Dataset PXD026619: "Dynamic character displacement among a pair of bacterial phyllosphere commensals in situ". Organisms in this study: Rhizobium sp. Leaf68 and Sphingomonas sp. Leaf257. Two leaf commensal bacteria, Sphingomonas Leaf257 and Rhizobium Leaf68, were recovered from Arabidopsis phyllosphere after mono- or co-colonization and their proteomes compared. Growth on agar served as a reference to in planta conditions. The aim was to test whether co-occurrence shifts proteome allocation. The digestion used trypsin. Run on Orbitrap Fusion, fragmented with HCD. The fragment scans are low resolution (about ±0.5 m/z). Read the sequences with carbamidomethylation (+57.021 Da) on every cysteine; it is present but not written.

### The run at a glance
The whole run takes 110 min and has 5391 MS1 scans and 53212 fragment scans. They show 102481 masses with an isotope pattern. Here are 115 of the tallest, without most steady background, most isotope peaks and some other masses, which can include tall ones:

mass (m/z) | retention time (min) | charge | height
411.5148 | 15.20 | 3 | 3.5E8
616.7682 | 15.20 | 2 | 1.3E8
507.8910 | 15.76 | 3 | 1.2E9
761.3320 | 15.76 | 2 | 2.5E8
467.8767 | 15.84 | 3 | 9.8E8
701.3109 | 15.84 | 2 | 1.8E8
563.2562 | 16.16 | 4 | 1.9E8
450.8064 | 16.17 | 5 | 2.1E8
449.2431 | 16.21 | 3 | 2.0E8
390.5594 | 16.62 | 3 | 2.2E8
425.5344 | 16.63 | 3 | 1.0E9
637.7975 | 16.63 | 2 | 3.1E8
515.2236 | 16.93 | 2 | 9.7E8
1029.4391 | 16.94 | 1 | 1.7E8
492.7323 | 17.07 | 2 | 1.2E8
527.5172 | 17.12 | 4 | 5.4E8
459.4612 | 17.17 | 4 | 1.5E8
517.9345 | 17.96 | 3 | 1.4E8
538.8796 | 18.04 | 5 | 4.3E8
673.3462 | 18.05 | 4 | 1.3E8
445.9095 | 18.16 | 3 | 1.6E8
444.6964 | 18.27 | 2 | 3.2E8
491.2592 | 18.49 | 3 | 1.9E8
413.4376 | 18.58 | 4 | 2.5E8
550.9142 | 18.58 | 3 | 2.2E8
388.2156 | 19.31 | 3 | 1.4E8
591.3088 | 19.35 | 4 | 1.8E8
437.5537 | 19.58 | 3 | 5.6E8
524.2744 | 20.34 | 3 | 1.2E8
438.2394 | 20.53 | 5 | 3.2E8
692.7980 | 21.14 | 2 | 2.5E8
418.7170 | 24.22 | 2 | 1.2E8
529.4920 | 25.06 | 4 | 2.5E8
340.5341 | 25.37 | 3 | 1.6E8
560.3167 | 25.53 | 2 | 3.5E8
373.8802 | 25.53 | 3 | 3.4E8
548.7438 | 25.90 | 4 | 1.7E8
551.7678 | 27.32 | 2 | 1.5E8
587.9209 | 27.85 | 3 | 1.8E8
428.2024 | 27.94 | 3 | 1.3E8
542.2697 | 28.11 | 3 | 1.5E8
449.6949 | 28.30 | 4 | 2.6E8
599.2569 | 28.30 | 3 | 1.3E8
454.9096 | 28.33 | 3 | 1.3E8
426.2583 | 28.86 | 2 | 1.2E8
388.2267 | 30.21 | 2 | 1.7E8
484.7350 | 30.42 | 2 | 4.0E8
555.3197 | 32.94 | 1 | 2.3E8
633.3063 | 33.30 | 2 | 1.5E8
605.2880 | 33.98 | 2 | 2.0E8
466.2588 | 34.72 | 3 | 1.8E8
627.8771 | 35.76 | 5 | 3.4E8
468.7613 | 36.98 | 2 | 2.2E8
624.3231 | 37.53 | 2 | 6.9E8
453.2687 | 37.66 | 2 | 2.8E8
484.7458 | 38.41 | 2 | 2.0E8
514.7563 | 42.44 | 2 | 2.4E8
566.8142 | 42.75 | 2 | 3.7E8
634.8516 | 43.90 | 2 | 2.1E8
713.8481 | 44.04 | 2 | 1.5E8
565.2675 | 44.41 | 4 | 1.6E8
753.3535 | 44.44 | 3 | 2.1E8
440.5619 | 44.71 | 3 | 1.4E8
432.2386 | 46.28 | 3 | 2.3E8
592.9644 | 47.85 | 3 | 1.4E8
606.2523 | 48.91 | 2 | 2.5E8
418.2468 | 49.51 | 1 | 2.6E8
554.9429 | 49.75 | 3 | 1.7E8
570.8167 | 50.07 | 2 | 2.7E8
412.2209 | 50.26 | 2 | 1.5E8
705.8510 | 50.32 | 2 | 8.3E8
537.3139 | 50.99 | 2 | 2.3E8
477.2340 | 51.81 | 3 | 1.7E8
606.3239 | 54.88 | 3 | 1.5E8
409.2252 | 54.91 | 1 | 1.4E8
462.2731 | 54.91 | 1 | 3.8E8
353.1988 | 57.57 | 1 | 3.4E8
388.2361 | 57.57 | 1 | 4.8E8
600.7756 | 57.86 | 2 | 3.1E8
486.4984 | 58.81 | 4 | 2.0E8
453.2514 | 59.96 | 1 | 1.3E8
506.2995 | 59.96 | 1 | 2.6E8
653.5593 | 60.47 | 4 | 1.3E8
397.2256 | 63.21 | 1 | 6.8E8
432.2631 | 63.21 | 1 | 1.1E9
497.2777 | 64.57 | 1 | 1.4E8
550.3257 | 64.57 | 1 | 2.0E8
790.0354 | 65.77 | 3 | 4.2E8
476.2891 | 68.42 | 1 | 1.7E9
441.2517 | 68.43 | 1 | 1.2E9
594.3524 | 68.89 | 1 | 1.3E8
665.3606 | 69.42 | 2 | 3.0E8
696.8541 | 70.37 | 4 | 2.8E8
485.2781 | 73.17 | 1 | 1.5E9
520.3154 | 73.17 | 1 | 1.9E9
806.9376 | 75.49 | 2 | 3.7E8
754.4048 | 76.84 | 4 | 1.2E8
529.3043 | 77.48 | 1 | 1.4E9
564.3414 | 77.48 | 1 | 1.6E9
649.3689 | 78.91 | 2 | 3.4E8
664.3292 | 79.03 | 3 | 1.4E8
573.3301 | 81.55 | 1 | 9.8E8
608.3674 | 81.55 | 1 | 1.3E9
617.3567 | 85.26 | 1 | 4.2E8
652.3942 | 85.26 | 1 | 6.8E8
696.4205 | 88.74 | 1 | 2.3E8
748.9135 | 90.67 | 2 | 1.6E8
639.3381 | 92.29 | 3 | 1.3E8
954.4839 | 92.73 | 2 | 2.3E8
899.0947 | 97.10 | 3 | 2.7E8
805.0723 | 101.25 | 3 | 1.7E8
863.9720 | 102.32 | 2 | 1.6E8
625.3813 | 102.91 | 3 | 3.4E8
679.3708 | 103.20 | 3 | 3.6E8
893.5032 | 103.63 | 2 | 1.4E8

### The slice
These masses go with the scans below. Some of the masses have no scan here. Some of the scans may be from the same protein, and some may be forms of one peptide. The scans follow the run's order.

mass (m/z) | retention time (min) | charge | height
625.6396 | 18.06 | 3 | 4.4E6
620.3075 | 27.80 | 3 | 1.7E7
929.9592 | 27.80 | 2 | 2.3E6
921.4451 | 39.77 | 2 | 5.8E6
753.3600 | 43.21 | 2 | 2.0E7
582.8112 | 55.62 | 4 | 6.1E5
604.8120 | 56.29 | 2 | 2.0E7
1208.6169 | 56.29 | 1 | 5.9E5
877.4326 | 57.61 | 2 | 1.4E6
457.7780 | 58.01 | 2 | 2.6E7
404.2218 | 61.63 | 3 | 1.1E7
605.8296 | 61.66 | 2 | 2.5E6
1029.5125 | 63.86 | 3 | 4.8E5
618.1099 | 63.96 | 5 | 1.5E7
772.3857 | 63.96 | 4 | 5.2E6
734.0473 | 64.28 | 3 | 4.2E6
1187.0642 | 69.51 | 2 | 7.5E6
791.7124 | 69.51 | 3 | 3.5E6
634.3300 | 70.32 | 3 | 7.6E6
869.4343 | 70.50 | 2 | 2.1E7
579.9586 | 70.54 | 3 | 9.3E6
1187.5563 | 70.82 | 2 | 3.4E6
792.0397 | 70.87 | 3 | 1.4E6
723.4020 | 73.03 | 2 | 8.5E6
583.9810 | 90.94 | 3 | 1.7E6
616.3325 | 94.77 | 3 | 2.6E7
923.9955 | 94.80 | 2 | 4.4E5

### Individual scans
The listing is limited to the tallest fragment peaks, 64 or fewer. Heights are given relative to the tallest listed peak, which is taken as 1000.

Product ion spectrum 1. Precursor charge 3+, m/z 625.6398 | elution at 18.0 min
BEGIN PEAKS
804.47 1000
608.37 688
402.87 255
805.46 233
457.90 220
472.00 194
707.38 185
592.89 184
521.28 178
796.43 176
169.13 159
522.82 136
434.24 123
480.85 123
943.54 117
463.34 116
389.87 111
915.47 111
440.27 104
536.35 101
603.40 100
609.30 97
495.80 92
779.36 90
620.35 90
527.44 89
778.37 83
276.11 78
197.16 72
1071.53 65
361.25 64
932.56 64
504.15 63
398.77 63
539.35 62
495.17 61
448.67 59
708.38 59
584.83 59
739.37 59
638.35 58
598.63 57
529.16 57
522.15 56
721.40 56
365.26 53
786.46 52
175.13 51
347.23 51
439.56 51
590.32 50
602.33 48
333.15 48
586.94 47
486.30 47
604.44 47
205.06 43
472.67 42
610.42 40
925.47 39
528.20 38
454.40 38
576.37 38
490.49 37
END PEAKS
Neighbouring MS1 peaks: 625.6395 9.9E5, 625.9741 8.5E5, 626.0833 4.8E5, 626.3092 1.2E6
Possible identities:
- QVHSSVTGM[Oxidation]QPVSSSATR	high
Fragment ions:
- 175.13: y1
- 276.11: y2
- 434.24: y4
- 521.28: y5
- 608.37: y6
- 707.38: y7
- 804.47: y8
- 402.87: y8++
- 932.56: y9
- 365.26: b3
- 539.35: b5
- 638.35: b6
- 739.37: b7
- 796.43: b8
- 398.77: b8++
- 943.54: b9
- 1071.53: b10
- 536.35: b10++
- 584.83: b11++
- 590.32: y6-H2O
- 786.46: y8-H2O
- 457.90: y9-H2O++
- 620.35: b6-H2O
- 778.37: b8-H2O
- 779.36: b8-NH3
- 925.47: b9-H2O
- 463.34: b9-H2O++
- 527.44: b10-H2O++
- 915.47: y9-NH3 or a9
- 522.15: y5 isotope
- 609.30: y6 isotope
- 708.38: y7 isotope
- 805.46: y8 isotope

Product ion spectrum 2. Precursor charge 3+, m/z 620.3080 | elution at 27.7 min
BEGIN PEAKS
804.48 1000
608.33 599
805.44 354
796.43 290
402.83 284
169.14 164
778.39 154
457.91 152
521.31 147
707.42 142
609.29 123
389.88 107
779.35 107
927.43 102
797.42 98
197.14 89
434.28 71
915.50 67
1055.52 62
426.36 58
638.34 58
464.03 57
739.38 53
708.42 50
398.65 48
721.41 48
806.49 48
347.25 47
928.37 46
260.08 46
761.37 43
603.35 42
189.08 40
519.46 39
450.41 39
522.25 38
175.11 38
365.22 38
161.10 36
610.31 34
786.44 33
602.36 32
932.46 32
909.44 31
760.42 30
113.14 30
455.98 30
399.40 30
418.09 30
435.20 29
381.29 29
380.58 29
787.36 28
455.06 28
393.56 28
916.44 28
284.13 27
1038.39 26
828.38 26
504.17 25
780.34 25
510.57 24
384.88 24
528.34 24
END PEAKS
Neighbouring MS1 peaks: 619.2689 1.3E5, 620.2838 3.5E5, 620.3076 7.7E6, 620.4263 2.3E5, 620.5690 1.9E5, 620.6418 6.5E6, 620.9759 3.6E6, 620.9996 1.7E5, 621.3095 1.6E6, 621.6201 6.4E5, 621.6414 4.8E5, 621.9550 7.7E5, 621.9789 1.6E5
Relative to scan 1, the neutral mass is about 16.00 Da lighter. The peaks in common include that scan's b8, y1, y5, y6, y7, y8, y8++ and y9. Moved by the same mass, divided by the ion's charge: that scan's b9 to 927.43, b10 to 1055.52, b10++ to 528.34.
Possible identities:
- QVHSSVTGMQPVSSSATR	high
Fragment ions:
- 175.11: y1
- 521.31: y5
- 608.33: y6
- 707.42: y7
- 804.48: y8
- 402.83: y8++
- 932.46: y9
- 365.22: b3
- 638.34: b6
- 739.38: b7
- 796.43: b8
- 927.43: b9
- 1055.52: b10
- 528.34: b10++
- 786.44: y8-H2O
- 915.50: y9-NH3
- 457.91: y9-H2O++
- 721.41: b7-H2O
- 778.39: b8-H2O
- 389.88: b8-H2O++
- 909.44: b9-H2O
- 609.29: y6 isotope
- 708.42: y7 isotope
- 797.42: b8 isotope
- 805.44: y8 isotope
- 916.44: y9-NH3 isotope
- 928.37: b9 isotope

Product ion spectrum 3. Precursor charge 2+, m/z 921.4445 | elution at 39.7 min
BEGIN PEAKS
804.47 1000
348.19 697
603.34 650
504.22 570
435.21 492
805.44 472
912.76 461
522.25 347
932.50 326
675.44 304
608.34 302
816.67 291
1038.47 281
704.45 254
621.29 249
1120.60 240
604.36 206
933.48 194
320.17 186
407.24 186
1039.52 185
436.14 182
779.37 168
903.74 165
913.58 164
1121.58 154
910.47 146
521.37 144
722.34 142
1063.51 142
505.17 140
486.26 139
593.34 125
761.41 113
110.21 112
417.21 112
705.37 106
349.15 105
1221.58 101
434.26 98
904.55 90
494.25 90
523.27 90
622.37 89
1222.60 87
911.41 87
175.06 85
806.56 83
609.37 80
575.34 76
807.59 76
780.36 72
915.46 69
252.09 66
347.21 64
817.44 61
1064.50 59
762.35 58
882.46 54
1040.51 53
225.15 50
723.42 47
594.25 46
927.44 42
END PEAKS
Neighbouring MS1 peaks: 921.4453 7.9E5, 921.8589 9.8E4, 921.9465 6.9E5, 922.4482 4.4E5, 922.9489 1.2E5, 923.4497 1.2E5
Compared with scan 2, this peptide measures about 17.03 Da lighter. The peaks in common include scan 2's y1, y5, y6, y8 and y9. Moved by the same mass: scan 2's b3 to 348.19, b6 to 621.29, b7 to 722.34, b8 to 779.37, b9 to 910.47.
Possible identities:
- [Gln->pyro-Glu]-QVHSSVTGMQPVSSSATR	high
Fragment ions:
- 175.06: y1
- 347.21: y3
- 434.26: y4
- 521.37: y5
- 608.34: y6
- 804.47: y8
- 932.50: y9
- 1063.51: y10
- 1120.60: y11
- 1221.58: y12
- 816.67: y16++
- 348.19: b3
- 435.21: b4
- 522.25: b5
- 621.29: b6
- 722.34: b7
- 779.37: b8
- 910.47: b9
- 1038.47: b10
- 915.46: y9-NH3
- 504.22: b5-H2O
- 603.34: b6-H2O
- 761.41: b8-H2O
- 320.17: a3
- 407.24: a4
- 494.25: a5
- 593.34: a6
- 882.46: a9
- 417.21: b4-H2O or y4-NH3
- 704.45: b7-H2O or y14++
- 912.76: p-H2O++
- 110.21: imm H
- 436.14: b4 isotope
- 523.27: b5 isotope
- 609.37: y6 isotope
- 622.37: b6 isotope
- 723.42: b7 isotope
- 780.36: b8 isotope
- 805.44: y8 isotope
- 911.41: b9 isotope
- 933.48: y9 isotope
- 1039.52: b10 isotope
- 1064.50: y10 isotope
- 1121.58: y11 isotope
- 1222.60: y12 isotope

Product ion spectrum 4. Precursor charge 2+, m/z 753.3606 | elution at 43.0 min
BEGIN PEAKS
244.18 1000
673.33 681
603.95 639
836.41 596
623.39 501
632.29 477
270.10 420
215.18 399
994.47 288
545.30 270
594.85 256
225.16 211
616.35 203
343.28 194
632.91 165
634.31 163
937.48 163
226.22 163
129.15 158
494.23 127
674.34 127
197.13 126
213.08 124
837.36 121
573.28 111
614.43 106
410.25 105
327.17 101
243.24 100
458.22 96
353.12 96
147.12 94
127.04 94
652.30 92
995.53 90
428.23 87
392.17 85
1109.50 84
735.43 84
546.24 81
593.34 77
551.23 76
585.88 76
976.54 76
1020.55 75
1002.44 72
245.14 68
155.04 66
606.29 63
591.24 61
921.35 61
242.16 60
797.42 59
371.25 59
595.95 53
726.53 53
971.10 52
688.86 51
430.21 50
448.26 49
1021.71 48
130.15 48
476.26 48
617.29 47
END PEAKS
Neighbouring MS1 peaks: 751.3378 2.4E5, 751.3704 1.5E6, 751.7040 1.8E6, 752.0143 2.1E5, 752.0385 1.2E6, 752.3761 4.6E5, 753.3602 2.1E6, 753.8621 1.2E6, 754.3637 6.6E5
Possible identities:
- ELGPDGTYGASDVPK	high
Fragment ions:
- 147.12: y1
- 244.18: y2
- 343.28: y3
- 458.22: y4
- 545.30: y5
- 616.35: y6
- 673.33: y7
- 836.41: y8
- 937.48: y9
- 994.47: y10
- 1109.50: y11
- 603.95: y12++
- 632.29: y13++
- 688.86: y14++
- 243.24: b2
- 129.15: y1-H2O
- 976.54: y10-H2O
- 623.39: y13-H2O++
- 225.16: b2-H2O
- 494.23: b5-H2O
- 551.23: b6-H2O
- 652.30: b7-H2O
- 215.18: a2
- 1020.55: a11
- 546.24: y5 isotope
- 617.29: y6 isotope
- 674.34: y7 isotope
- 837.36: y8 isotope
- 995.53: y10 isotope

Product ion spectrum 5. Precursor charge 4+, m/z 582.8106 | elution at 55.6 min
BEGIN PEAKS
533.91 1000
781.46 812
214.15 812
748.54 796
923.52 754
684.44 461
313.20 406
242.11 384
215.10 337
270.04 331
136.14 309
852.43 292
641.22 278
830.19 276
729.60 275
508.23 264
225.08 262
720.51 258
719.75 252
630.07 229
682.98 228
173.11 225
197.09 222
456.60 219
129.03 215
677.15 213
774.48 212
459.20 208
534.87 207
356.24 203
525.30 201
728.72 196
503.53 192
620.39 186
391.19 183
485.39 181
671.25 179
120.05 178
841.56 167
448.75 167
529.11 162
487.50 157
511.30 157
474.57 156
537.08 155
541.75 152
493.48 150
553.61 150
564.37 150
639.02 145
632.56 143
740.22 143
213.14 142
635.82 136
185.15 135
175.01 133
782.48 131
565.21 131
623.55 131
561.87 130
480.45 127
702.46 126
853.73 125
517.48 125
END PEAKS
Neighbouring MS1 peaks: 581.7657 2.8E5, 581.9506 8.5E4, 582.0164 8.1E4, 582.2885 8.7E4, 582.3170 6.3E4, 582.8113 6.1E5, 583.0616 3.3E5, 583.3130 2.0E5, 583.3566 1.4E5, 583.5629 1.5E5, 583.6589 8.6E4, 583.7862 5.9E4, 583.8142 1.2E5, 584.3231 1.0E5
Possible identities:
- ELGPDGTYGASDVPKLSPQIRK	fairly high
Fragment ions:
- 841.56: y7
- 533.91: y9++
- 684.44: y12++
- 748.54: y14++
- 830.19: y15++
- 225.08: b2-H2O
- 641.22: y11++ or y5
- 136.14: imm Y

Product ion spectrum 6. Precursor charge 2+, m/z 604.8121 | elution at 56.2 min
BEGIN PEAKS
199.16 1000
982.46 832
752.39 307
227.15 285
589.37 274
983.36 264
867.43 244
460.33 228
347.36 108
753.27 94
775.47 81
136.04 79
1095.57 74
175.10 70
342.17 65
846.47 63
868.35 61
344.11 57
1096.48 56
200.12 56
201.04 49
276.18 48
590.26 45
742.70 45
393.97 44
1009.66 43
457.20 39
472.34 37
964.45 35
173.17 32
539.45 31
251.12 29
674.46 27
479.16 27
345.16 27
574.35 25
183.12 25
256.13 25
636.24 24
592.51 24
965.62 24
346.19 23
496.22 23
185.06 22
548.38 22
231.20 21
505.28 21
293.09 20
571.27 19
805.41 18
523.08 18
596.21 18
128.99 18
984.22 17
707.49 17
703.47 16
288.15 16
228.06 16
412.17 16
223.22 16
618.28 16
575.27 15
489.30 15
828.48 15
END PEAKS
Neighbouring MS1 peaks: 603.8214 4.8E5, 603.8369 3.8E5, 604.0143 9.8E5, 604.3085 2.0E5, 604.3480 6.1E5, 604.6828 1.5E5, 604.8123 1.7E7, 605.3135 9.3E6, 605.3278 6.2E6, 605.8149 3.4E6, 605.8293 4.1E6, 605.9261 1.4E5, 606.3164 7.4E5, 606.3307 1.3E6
Possible identities:
- LLDDYELATR	high
Fragment ions:
- 175.10: y1
- 276.18: y2
- 347.36: y3
- 460.33: y4
- 589.37: y5
- 752.39: y6
- 867.43: y7
- 982.46: y8
- 1095.57: y9
- 548.38: y9++
- 227.15: b2
- 342.17: b3
- 457.20: b4
- 964.45: y8-H2O
- 199.16: a2
- 136.04: imm Y
- 590.26: y5 isotope
- 753.27: y6 isotope
- 868.35: y7 isotope
- 965.62: y8-H2O isotope
- 983.36: y8 isotope
- 1096.48: y9 isotope

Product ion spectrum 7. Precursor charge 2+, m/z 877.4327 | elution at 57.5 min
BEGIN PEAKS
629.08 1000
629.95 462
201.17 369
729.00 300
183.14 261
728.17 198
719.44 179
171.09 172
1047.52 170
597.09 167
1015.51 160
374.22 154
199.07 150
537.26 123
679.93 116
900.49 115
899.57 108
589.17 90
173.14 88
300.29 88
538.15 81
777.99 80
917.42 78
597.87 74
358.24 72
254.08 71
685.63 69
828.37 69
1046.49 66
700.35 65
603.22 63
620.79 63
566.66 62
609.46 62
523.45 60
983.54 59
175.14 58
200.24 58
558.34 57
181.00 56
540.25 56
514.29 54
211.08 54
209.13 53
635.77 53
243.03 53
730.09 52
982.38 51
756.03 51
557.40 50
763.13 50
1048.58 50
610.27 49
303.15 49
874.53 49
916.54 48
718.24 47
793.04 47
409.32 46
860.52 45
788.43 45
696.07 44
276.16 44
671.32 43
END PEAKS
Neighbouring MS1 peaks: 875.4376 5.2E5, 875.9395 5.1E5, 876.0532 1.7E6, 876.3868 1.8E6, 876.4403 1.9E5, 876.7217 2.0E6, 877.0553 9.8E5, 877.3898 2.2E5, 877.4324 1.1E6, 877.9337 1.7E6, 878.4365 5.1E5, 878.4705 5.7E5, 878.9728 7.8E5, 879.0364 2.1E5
Possible identities:
- EAVPTPIM[Oxidation]AQYYAQR	high
Fragment ions:
- 175.14: y1
- 303.15: y2
- 374.22: y3
- 537.26: y4
- 700.35: y5
- 828.37: y6
- 899.57: y7
- 1046.49: y8
- 629.08: y10++
- 728.17: y12++
- 201.17: b2
- 300.29: b3
- 183.14: b2-H2O
- 173.14: a2

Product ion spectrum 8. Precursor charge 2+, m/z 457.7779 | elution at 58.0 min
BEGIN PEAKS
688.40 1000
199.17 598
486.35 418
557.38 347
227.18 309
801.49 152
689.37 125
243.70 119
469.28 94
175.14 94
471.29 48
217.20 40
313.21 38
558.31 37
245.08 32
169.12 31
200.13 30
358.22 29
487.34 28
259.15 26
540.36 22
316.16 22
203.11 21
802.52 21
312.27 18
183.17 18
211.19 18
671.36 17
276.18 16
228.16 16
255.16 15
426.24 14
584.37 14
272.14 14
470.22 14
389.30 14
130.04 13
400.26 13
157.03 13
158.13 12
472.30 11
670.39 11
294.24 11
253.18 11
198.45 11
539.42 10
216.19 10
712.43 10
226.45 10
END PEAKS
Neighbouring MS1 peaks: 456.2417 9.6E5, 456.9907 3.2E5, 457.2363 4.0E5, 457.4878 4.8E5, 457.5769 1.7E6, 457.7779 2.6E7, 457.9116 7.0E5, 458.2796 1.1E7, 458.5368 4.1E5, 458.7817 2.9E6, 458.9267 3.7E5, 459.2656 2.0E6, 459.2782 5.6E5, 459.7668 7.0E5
Possible identities:
- ILMAPLTR	fairly high
Fragment ions:
- 175.14: y1
- 486.35: y4
- 243.70: y4++
- 557.38: y5
- 688.40: y6
- 801.49: y7
- 227.18: b2
- 358.22: b3
- 259.15: y2-NH3
- 469.28: y4-NH3
- 540.36: y5-NH3
- 199.17: a2
- 470.22: y4-NH3 isotope
- 487.34: y4 isotope
- 558.31: y5 isotope
- 689.37: y6 isotope
- 802.52: y7 isotope

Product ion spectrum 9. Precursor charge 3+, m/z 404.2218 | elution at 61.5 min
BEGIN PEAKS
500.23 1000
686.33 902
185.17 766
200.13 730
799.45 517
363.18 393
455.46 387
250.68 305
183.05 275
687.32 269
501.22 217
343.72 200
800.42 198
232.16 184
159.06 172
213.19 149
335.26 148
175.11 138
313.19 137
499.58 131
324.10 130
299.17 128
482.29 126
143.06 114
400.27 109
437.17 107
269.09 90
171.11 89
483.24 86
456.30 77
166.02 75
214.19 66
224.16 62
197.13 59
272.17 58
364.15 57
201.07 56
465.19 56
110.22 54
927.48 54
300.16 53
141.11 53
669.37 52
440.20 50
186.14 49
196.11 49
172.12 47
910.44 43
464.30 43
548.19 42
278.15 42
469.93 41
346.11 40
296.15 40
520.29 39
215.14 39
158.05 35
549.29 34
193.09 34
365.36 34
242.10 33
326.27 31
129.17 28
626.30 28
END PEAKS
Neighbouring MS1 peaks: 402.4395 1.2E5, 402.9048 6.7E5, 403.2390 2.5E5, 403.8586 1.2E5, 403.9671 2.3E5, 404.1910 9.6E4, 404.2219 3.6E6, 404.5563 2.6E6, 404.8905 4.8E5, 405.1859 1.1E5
Possible identities:
- IVAQLWHMGR	high
Fragment ions:
- 175.11: y1
- 232.16: y2
- 363.18: y3
- 500.23: y4
- 250.68: y4++
- 686.33: y5
- 343.72: y5++
- 799.45: y6
- 400.27: y6++
- 927.48: y7
- 464.30: y7++
- 499.58: y8++
- 213.19: b2
- 158.05: y1-NH3
- 346.11: y3-NH3
- 910.44: y7-NH3
- 185.17: a2
- 110.22: imm H
- 159.06: imm W
- 364.15: y3 isotope
- 501.22: y4 isotope
- 687.32: y5 isotope
- 800.42: y6 isotope

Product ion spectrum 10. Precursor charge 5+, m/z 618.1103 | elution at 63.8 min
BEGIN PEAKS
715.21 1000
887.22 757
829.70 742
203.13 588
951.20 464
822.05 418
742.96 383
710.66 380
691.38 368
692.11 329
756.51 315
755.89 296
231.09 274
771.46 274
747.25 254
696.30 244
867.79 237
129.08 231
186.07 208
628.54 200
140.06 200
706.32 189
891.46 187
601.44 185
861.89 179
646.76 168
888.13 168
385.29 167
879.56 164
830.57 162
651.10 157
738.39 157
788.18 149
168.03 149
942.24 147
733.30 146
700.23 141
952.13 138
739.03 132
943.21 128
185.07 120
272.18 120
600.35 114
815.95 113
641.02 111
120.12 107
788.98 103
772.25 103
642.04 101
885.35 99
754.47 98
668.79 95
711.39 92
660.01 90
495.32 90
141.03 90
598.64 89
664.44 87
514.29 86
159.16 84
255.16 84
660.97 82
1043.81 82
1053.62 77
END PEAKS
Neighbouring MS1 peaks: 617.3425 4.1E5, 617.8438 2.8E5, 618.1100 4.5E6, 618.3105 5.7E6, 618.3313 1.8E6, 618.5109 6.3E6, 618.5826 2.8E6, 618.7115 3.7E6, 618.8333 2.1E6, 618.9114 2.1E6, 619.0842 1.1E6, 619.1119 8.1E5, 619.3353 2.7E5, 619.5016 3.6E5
Possible identities:
- TEGQAHTFEGKQDFETARPLELSEIPR	high
Fragment ions:
- 272.18: y2
- 385.29: y3
- 514.29: y4
- 601.44: y5
- 1053.62: y9
- 641.02: y11++
- 691.38: y12++
- 755.89: y13++
- 887.22: y15++
- 951.20: y16++
- 1043.81: y18++
- 822.05: y21+++
- 891.46: y23+++
- 231.09: b2
- 715.21: b13++
- 255.16: y2-NH3
- 203.13: a2
- 696.30: y18+++ or y6-H2O
- 829.70: y14++ or b22+++
- 120.12: imm F

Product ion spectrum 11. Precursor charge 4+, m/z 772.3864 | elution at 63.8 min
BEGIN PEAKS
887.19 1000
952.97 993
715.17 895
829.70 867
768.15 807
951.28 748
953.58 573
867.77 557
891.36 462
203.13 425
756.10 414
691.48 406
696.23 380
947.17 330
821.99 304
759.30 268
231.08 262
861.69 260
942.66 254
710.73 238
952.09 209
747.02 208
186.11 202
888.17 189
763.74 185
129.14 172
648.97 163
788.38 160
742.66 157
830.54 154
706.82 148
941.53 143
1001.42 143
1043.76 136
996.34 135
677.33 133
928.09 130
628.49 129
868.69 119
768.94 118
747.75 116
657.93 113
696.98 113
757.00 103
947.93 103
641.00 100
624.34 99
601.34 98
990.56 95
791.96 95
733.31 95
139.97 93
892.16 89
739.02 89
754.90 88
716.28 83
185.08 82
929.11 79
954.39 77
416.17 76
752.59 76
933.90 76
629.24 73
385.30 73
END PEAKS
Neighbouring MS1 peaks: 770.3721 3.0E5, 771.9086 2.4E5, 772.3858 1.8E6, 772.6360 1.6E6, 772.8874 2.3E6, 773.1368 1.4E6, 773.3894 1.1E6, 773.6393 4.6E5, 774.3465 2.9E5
The same neutral mass as scan 10, at another charge and at about the same time. Shared peaks include that scan's y11++, y12++, y13++, y15++, y16++, y18++, y21+++ and y23+++.
Possible identities:
- TEGQAHTFEGKQDFETARPLELSEIPR	high
Fragment ions:
- 385.30: y3
- 601.34: y5
- 641.00: y11++
- 691.48: y12++
- 756.10: y13++
- 829.70: y14++
- 887.19: y15++
- 951.28: y16++
- 677.33: y17+++
- 1043.76: y18++
- 696.23: y18+++
- 821.99: y21+++
- 867.77: y22+++
- 891.36: y23+++
- 933.90: y24+++
- 952.97: y25+++
- 231.08: b2
- 416.17: b4
- 624.34: b6
- 1001.42: b9
- 657.93: b12++
- 715.17: b13++
- 791.96: b21+++
- 203.13: a2
- 768.15: p-H2O++++

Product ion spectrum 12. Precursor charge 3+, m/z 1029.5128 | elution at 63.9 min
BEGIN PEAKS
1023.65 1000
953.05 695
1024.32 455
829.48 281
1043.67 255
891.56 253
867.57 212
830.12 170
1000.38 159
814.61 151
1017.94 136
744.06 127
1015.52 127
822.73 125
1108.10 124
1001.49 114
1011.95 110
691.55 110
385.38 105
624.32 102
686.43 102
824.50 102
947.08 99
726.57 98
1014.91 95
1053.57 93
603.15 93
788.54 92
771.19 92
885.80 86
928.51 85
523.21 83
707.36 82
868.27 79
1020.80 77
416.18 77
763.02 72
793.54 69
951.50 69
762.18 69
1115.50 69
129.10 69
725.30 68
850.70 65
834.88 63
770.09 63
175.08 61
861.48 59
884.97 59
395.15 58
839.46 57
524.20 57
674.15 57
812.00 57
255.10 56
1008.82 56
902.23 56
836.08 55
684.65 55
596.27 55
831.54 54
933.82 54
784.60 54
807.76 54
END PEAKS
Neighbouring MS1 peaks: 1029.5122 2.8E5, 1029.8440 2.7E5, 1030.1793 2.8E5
The same neutral mass as scan 11, at another charge and at about the same time. Recurring here: scan 11's b4, b6, y3, y12++, y18++, y22+++, y23+++ and y25+++.
Possible identities:
- TEGQAHTFEGKQDFETARPLELSEIPR	fairly high
Fragment ions:
- 175.08: y1
- 385.38: y3
- 1053.57: y9
- 691.55: y12++
- 1015.52: y17++
- 1043.67: y18++
- 1108.10: y19++
- 867.57: y22+++
- 891.56: y23+++
- 953.05: y25+++
- 416.18: b4
- 624.32: b6
- 725.30: b7
- 603.15: b16+++
- 1017.94: b18++
- 255.10: y2-NH3
- 707.36: b7-H2O
- 829.48: y14++ or b22+++
- 1023.65: p-H2O+++

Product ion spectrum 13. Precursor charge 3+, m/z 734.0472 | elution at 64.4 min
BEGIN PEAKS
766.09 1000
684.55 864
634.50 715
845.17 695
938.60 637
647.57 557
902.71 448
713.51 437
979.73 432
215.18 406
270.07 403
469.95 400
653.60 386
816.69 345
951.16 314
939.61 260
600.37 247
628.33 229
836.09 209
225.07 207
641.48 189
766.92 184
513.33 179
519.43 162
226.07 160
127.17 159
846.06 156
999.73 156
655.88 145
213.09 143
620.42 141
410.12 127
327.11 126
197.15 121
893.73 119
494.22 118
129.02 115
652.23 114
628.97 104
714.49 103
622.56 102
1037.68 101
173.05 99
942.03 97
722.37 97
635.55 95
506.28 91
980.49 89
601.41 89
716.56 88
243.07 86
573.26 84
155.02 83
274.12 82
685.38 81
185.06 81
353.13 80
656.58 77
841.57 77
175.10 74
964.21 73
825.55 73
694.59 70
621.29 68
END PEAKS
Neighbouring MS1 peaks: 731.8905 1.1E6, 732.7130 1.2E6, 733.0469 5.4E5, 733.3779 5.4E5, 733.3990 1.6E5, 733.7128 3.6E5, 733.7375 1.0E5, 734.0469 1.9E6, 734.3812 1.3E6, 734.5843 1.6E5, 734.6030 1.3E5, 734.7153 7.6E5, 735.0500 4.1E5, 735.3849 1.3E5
Against scan 5, the neutral mass is about 128.09 Da lighter. Moved by the same mass, divided by the ion's charge: that scan's y7 to 713.51 (y6 here), y9++ to 469.95 (y8++ here), y12++ to 620.42 (y11++ here), y14++ to 684.55 (y13++ here), y15++ to 766.09 (y14++ here).
Possible identities:
- ELGPDGTYGASDVPKLSPQIR	high
Fragment ions:
- 175.10: y1
- 513.33: y4
- 600.37: y5
- 713.51: y6
- 841.57: y7
- 938.60: y8
- 469.95: y8++
- 1037.68: y9
- 519.43: y9++
- 620.42: y11++
- 655.88: y12++
- 684.55: y13++
- 766.09: y14++
- 816.69: y15++
- 845.17: y16++
- 902.71: y17++
- 951.16: y18++
- 634.50: y18+++
- 979.73: y19++
- 653.60: y19+++
- 243.07: b2
- 270.07: y2-H2O
- 225.07: b2-H2O
- 494.22: b5-H2O
- 652.23: b7-H2O
- 573.26: b12-H2O++
- 215.18: a2
- 601.41: y5 isotope
- 714.49: y6 isotope
- 939.61: y8 isotope

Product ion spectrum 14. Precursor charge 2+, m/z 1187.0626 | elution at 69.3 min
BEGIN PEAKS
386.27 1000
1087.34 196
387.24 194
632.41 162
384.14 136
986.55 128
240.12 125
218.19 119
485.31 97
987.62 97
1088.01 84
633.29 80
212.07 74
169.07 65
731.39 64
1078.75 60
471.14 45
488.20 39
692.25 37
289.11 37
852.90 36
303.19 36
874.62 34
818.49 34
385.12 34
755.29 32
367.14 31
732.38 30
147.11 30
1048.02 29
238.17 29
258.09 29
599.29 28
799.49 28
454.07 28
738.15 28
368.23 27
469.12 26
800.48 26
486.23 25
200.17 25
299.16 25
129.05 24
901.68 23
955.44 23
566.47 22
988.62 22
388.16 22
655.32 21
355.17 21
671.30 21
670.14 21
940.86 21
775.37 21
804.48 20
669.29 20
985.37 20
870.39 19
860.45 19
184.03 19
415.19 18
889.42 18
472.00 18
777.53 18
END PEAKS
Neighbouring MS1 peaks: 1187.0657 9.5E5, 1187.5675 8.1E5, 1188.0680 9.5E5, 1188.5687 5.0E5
Possible identities:
- LSPNGDSQGVDDSDPASVFVPAAK	high
Fragment ions:
- 147.11: y1
- 218.19: y2
- 289.11: y3
- 386.27: y4
- 485.31: y5
- 632.41: y6
- 731.39: y7
- 818.49: y8
- 986.55: y10
- 1087.34: y22++
- 469.12: b5
- 671.30: b7
- 799.49: b8
- 955.44: b10
- 129.05: y1-H2O
- 200.17: y2-H2O
- 384.14: a4
- 387.24: y4 isotope
- 486.23: y5 isotope
- 633.29: y6 isotope
- 732.38: y7 isotope
- 987.62: y10 isotope

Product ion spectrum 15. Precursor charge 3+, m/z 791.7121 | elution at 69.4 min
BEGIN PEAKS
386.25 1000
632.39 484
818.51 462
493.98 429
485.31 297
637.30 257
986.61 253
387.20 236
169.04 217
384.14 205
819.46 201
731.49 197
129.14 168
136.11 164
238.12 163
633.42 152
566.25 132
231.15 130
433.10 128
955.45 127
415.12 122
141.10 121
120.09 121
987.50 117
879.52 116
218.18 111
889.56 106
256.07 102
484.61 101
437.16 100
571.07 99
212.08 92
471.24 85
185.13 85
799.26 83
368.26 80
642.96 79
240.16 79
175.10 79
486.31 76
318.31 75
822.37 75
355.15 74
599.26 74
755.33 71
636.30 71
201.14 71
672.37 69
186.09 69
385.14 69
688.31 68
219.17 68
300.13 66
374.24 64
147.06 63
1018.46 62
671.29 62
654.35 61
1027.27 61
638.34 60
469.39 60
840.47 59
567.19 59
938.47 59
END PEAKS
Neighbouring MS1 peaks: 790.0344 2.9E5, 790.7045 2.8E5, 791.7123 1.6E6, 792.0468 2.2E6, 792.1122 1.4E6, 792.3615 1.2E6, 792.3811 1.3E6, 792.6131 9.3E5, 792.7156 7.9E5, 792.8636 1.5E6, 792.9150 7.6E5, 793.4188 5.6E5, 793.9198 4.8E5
Same neutral mass as scan 14, at another charge and at about the same time. Shared peaks include that scan's y1, y2, y4, y5, y6, y7, y8 and y10.
Possible identities:
- LSPNGDSQGVDDSDPASVFVPAAK	high
Fragment ions:
- 147.06: y1
- 218.18: y2
- 386.25: y4
- 485.31: y5
- 632.39: y6
- 731.49: y7
- 818.51: y8
- 889.56: y9
- 986.61: y10
- 493.98: y10++
- 469.39: b5
- 671.29: b7
- 799.26: b8
- 955.45: b10
- 129.14: y1-H2O
- 368.26: y4-H2O
- 566.25: b6-H2O
- 654.35: b7-NH3
- 938.47: b10-NH3
- 120.09: imm F
- 387.20: y4 isotope
- 486.31: y5 isotope
- 633.42: y6 isotope
- 819.46: y8 isotope
- 987.50: y10 isotope

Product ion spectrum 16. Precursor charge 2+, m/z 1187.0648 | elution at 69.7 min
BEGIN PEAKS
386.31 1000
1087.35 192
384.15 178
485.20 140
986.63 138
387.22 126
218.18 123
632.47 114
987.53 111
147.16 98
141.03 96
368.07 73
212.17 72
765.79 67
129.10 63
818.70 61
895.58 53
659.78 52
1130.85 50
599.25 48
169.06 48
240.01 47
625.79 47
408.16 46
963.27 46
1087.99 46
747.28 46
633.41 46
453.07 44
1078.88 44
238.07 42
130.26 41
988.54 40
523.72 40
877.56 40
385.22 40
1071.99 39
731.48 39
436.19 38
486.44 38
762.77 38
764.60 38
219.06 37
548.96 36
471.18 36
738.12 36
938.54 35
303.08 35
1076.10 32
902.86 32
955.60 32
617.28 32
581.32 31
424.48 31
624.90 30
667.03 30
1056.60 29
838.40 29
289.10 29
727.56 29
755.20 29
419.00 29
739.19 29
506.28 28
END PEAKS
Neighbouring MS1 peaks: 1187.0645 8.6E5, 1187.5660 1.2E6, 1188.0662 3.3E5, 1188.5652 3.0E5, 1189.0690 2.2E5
Same neutral mass as scan 15, at another charge and at about the same time. The peaks in common include scan 15's b10, y1, y2, y4, y5, y6, y7 and y10.
Possible identities:
- LSPNGDSQGVDDSDPASVFVPAAK	high
Fragment ions:
- 147.16: y1
- 218.18: y2
- 289.10: y3
- 386.31: y4
- 485.20: y5
- 632.47: y6
- 731.48: y7
- 986.63: y10
- 895.58: y18++
- 1087.35: y22++
- 955.60: b10
- 129.10: y1-H2O
- 838.40: b9-H2O
- 938.54: b10-NH3
- 384.15: a4
- 387.22: y4 isotope
- 633.41: y6 isotope

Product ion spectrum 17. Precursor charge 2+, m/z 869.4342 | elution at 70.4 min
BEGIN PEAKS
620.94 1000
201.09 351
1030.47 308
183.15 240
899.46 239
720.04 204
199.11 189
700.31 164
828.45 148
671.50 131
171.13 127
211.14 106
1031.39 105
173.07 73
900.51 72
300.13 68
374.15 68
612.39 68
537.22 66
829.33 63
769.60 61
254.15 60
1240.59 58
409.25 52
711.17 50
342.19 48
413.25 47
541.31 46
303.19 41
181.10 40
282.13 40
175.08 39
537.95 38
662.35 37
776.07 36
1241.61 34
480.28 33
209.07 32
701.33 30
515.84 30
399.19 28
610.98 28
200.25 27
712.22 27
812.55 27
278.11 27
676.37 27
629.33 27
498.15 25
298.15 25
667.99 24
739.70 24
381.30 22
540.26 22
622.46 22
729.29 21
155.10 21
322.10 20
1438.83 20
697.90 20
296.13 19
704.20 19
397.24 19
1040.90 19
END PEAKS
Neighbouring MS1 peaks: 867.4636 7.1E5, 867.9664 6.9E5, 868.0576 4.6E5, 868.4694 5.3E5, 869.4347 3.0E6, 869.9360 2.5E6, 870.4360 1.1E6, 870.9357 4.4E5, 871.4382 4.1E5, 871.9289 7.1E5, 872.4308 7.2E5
Relative to scan 7, this peptide measures about 16.00 Da lighter. Shared peaks include scan 7's b3, y1, y2, y3, y4, y5, y6 and y7. Shifted by that mass, divided by the ion's charge: that scan's y8 to 1030.47, y10++ to 620.94, y12++ to 720.04.
Possible identities:
- EAVPTPIMAQYYAQR	high
Fragment ions:
- 175.08: y1
- 303.19: y2
- 374.15: y3
- 537.22: y4
- 700.31: y5
- 828.45: y6
- 899.46: y7
- 1030.47: y8
- 515.84: y8++
- 1240.59: y10
- 620.94: y10++
- 671.50: y11++
- 720.04: y12++
- 769.60: y13++
- 201.09: b2
- 300.13: b3
- 397.24: b4
- 498.15: b5
- 183.15: b2-H2O
- 282.13: b3-H2O
- 480.28: b5-H2O
- 173.07: a2
- 701.33: y5 isotope
- 829.33: y6 isotope
- 900.51: y7 isotope
- 1031.39: y8 isotope
- 1241.61: y10 isotope

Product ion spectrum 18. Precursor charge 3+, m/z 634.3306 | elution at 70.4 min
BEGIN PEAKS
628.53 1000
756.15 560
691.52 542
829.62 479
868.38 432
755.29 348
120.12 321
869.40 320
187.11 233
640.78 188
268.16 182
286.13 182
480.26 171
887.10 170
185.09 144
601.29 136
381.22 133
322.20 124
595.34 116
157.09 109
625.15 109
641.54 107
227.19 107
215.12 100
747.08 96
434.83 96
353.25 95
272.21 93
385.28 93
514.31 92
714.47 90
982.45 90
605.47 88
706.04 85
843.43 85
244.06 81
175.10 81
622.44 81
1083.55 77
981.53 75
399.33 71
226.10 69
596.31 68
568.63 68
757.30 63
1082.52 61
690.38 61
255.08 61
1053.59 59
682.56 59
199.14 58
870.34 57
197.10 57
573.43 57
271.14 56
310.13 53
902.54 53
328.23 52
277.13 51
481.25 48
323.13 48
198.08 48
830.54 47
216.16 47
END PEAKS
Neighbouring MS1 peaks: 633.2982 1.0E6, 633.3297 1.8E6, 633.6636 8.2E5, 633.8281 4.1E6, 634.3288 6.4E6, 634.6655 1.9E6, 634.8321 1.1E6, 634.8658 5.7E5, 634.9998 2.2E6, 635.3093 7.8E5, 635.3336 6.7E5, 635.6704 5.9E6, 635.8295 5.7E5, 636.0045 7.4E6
Compared with scan 10, this peptide measures about 1185.55 Da lighter. Shared peaks include that scan's y3, y4, y5, y9, y11++, y12++, y13++ and y15++.
Possible identities:
- QDFETARPLELSEIPR	high
Fragment ions:
- 175.10: y1
- 272.21: y2
- 385.28: y3
- 514.31: y4
- 601.29: y5
- 714.47: y6
- 843.43: y7
- 1053.59: y9
- 605.47: y10++
- 640.78: y11++
- 691.52: y12++
- 756.15: y13++
- 829.62: y14++
- 887.10: y15++
- 244.06: b2
- 157.09: y1-H2O
- 255.08: y2-NH3
- 682.56: y12-H2O++
- 747.08: y13-H2O++
- 226.10: b2-H2O
- 227.19: b2-NH3
- 628.53: p-H2O+++
- 120.12: imm F

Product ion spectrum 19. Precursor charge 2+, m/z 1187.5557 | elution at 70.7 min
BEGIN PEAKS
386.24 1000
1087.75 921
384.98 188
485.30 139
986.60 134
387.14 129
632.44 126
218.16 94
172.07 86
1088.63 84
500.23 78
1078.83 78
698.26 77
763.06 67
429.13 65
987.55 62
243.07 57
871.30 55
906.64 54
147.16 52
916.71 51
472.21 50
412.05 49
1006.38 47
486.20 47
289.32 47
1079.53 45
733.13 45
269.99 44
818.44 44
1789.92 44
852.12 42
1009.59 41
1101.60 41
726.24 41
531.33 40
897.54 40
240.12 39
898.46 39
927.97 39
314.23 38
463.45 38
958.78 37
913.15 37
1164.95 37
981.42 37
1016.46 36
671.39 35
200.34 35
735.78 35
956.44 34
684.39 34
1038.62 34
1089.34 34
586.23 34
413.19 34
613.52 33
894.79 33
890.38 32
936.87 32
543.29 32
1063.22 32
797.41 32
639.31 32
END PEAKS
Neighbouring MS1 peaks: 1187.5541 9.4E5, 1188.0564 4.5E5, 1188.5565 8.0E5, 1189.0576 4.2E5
Against scan 16, the neutral mass is about 0.98 Da heavier. The peaks in common include that scan's y1, y2, y3, y4, y5, y6, y10 and y22++.
Possible identities:
- LSPN[Deamidated]GDSQGVDDSDPASVFVPAAK	high
Fragment ions:
- 147.16: y1
- 218.16: y2
- 289.32: y3
- 386.24: y4
- 485.30: y5
- 632.44: y6
- 818.44: y8
- 986.60: y10
- 1101.60: y11
- 852.12: y17++
- 1789.92: y18
- 981.42: y20++
- 1087.75: y22++
- 413.19: b4
- 956.44: b10
- 387.14: y4 isotope
- 486.20: y5 isotope
- 987.55: y10 isotope

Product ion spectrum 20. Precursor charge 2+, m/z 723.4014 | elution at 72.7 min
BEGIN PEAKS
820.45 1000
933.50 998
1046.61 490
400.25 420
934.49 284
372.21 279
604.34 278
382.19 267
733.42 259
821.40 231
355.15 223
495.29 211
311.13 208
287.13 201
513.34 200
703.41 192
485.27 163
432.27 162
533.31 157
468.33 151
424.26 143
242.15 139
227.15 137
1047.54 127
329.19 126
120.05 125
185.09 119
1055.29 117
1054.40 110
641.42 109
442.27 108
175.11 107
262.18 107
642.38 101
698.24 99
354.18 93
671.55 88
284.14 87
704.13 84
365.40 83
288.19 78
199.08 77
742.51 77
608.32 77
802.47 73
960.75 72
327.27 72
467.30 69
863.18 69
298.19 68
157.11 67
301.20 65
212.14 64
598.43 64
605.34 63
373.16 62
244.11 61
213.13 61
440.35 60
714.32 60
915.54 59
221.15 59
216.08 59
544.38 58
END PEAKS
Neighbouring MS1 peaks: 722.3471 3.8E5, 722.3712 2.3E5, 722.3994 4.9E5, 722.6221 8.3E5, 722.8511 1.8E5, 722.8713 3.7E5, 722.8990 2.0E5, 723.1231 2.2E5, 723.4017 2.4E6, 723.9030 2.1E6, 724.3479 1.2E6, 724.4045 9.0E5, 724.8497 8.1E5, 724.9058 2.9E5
Possible identities:
- ASAGLIISEATGISR	high
Fragment ions:
- 175.11: y1
- 262.18: y2
- 432.27: y4
- 533.31: y5
- 604.34: y6
- 733.42: y7
- 820.45: y8
- 933.50: y9
- 467.30: y9++
- 1046.61: y10
- 287.13: b4
- 400.25: b5
- 513.34: b6
- 157.11: y1-H2O
- 244.11: y2-H2O
- 802.47: y8-H2O
- 915.54: y9-H2O
- 212.14: b3-H2O
- 382.19: b5-H2O
- 495.29: b6-H2O
- 608.32: b7-H2O
- 372.21: a5
- 485.27: a6
- 598.43: a7
- 714.32: p-H2O++
- 605.34: y6 isotope
- 821.40: y8 isotope
- 934.49: y9 isotope
- 1047.54: y10 isotope

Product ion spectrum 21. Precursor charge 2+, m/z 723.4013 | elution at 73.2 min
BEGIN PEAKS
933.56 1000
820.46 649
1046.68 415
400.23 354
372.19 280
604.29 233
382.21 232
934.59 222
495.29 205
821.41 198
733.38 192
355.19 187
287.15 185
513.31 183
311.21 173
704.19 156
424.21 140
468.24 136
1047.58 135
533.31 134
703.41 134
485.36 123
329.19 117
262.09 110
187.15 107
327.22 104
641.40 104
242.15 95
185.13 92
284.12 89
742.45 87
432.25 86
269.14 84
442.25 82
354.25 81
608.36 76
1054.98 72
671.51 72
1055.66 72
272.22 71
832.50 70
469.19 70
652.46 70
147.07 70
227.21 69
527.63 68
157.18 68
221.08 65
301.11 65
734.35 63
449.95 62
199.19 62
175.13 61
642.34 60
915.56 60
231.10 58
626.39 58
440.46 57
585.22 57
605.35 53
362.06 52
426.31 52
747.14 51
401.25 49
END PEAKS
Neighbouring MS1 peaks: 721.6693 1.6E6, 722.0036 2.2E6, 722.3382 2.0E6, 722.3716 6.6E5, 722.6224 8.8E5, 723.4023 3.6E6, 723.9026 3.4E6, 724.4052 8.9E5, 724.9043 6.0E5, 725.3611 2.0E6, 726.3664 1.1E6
The same precursor as scan 20 and at about the same time. Shared peaks include that scan's y2, y4, y5, y6, y7, y8, y9 and y10.
Possible identities:
- ASAGLIISEATGISR	high
Fragment ions:
- 175.13: y1
- 262.09: y2
- 432.25: y4
- 533.31: y5
- 604.29: y6
- 733.38: y7
- 820.46: y8
- 933.56: y9
- 1046.68: y10
- 287.15: b4
- 400.23: b5
- 513.31: b6
- 626.39: b7
- 157.18: y1-H2O
- 915.56: y9-H2O
- 269.14: b4-H2O
- 382.21: b5-H2O
- 495.29: b6-H2O
- 608.36: b7-H2O
- 372.19: a5
- 485.36: a6
- 401.25: b5 isotope
- 605.35: y6 isotope
- 734.35: y7 isotope
- 821.41: y8 isotope
- 934.59: y9 isotope
- 1047.58: y10 isotope

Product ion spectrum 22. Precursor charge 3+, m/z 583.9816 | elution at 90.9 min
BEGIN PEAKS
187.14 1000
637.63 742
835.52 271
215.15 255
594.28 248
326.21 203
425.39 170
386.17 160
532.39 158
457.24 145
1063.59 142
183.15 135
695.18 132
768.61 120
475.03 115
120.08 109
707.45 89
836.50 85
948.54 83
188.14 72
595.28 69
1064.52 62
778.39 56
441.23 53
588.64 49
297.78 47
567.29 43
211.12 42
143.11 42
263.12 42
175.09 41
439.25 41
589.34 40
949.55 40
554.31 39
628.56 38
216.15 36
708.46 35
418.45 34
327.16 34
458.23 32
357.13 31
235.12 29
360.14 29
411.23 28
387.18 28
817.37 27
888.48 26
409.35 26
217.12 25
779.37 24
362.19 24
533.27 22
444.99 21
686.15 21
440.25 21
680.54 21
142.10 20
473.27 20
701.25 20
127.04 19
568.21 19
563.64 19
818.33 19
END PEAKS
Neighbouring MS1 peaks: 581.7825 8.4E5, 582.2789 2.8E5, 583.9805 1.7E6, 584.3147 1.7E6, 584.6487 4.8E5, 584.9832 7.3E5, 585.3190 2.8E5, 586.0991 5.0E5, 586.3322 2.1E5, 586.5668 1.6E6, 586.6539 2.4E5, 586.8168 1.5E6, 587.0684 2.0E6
Possible identities:
- TLFDPIDLGAIHAPNR	high
Fragment ions:
- 175.09: y1
- 386.17: y3
- 457.24: y4
- 594.28: y5
- 297.78: y5++
- 707.45: y6
- 778.39: y7
- 835.52: y8
- 418.45: y8++
- 948.54: y9
- 475.03: y9++
- 1063.59: y10
- 532.39: y10++
- 637.63: y12++
- 425.39: y12+++
- 695.18: y13++
- 768.61: y14++
- 215.15: b2
- 362.19: b3
- 439.25: y4-H2O
- 187.14: a2
- 120.08: imm F
- 387.18: y3 isotope
- 595.28: y5 isotope
- 708.46: y6 isotope
- 836.50: y8 isotope
- 949.55: y9 isotope
- 1064.52: y10 isotope

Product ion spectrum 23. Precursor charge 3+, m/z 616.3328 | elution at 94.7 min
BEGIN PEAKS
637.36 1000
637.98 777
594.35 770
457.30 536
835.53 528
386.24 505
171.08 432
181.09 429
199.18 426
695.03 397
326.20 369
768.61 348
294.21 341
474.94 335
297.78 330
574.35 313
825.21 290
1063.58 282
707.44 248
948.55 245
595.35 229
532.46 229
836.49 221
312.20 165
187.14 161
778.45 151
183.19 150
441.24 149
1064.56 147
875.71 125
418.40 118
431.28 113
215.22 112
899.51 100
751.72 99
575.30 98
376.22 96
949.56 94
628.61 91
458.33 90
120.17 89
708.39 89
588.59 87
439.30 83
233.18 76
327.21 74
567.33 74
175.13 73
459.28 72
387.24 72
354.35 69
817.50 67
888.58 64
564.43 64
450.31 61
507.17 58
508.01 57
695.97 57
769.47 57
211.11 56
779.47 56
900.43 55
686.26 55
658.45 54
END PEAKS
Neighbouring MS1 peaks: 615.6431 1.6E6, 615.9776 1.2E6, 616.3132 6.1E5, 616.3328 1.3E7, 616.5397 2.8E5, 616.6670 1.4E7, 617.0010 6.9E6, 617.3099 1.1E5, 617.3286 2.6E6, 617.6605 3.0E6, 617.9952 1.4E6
Compared with scan 22, this peptide measures about 97.05 Da heavier. Shared peaks include scan 22's y8++, y9, y9++, y10, y10++, y12++, y13++ and y14++. Shifted by that mass: that scan's b2 to 312.20 (b3 here).
Possible identities:
- PTLFDPIDLGAIHAPNR	high
Fragment ions:
- 175.13: y1
- 386.24: y3
- 457.30: y4
- 594.35: y5
- 297.78: y5++
- 707.44: y6
- 354.35: y6++
- 778.45: y7
- 835.53: y8
- 418.40: y8++
- 948.55: y9
- 474.94: y9++
- 1063.58: y10
- 532.46: y10++
- 637.36: y12++
- 695.03: y13++
- 768.61: y14++
- 825.21: y15++
- 875.71: y16++
- 199.18: b2
- 312.20: b3
- 574.35: b5
- 899.51: b8
- 450.31: b8++
- 439.30: y4-H2O
- 628.61: y12-H2O++
- 181.09: b2-H2O
- 294.21: b3-H2O
- 171.08: a2
- 431.28: a4
- 441.24: b4-H2O or b8-H2O++
- 120.17: imm F
- 387.24: y3 isotope
- 458.33: y4 isotope
- 575.30: b5 isotope
- 595.35: y5 isotope
- 708.39: y6 isotope
- 779.47: y7 isotope
- 836.49: y8 isotope
- 900.43: b8 isotope
- 949.56: y9 isotope
- 1064.56: y10 isotope

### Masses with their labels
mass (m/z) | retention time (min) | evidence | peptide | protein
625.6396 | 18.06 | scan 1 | QVHSSVTGM[Oxidation]QPVSSSATR | Alkene reductase (A0ABU5LRM7)
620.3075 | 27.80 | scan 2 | QVHSSVTGMQPVSSSATR | Alkene reductase (A0ABU5LRM7)
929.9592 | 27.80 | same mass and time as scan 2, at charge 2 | QVHSSVTGMQPVSSSATR | Alkene reductase (A0ABU5LRM7)
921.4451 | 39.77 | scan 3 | [Gln->pyro-Glu]-QVHSSVTGMQPVSSSATR | Alkene reductase (A0ABU5LRM7)
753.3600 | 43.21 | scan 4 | ELGPDGTYGASDVPK | Alkene reductase (A0ABU5LRM7)
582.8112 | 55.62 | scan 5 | ELGPDGTYGASDVPKLSPQIRK | Alkene reductase (A0ABU5LRM7)
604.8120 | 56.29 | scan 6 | LLDDYELATR | Alkene reductase (A0ABU5LRM7)
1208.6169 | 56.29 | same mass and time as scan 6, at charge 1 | LLDDYELATR | Alkene reductase (A0ABU5LRM7)
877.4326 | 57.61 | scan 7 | EAVPTPIM[Oxidation]AQYYAQR | Alkene reductase (A0ABU5LRM7)
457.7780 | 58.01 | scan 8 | ILMAPLTR | Alkene reductase (A0ABU5LRM7)
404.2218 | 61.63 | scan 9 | IVAQLWHMGR | Alkene reductase (A0ABU5LRM7)
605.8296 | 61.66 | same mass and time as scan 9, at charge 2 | IVAQLWHMGR | Alkene reductase (A0ABU5LRM7)
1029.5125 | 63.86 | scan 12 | TEGQAHTFEGKQDFETARPLELSEIPR | Alkene reductase (A0ABU5LRM7)
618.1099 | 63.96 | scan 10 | TEGQAHTFEGKQDFETARPLELSEIPR | Alkene reductase (A0ABU5LRM7)
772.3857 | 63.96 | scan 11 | TEGQAHTFEGKQDFETARPLELSEIPR | Alkene reductase (A0ABU5LRM7)
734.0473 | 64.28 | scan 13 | ELGPDGTYGASDVPKLSPQIR | Alkene reductase (A0ABU5LRM7)
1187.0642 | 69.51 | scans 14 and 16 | LSPNGDSQGVDDSDPASVFVPAAK | Alkene reductase (A0ABU5LRM7)
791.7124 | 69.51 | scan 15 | LSPNGDSQGVDDSDPASVFVPAAK | Alkene reductase (A0ABU5LRM7)
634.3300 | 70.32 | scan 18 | QDFETARPLELSEIPR | Alkene reductase (A0ABU5LRM7)
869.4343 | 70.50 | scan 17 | EAVPTPIMAQYYAQR | Alkene reductase (A0ABU5LRM7)
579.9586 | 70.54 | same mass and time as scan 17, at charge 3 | EAVPTPIMAQYYAQR | Alkene reductase (A0ABU5LRM7)
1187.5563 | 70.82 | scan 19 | LSPN[Deamidated]GDSQGVDDSDPASVFVPAAK | Alkene reductase (A0ABU5LRM7)
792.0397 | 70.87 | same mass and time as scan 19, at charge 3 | LSPN[Deamidated]GDSQGVDDSDPASVFVPAAK | Alkene reductase (A0ABU5LRM7)
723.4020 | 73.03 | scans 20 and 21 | ASAGLIISEATGISR | Alkene reductase (A0ABU5LRM7)
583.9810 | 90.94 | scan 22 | TLFDPIDLGAIHAPNR | Alkene reductase (A0ABU5LRM7)
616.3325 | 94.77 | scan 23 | PTLFDPIDLGAIHAPNR | Alkene reductase (A0ABU5LRM7)
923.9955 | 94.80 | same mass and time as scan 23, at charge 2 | PTLFDPIDLGAIHAPNR | Alkene reductase (A0ABU5LRM7)

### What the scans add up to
- Scans 1, 2, 3, 4, 5, 6, 7, 8, 9, 10, 11, 12, 13, 14, 15, 16, 17, 18, 19, 20, 21, 22 and 23: 14 peptides of Alkene reductase (N4G62_09990, A0ABU5LRM7, Sphingomonas sanguinis). These scans cover residues 2-26, 32-61, 95-159, 225-248 and 262-283 of its 364 residues.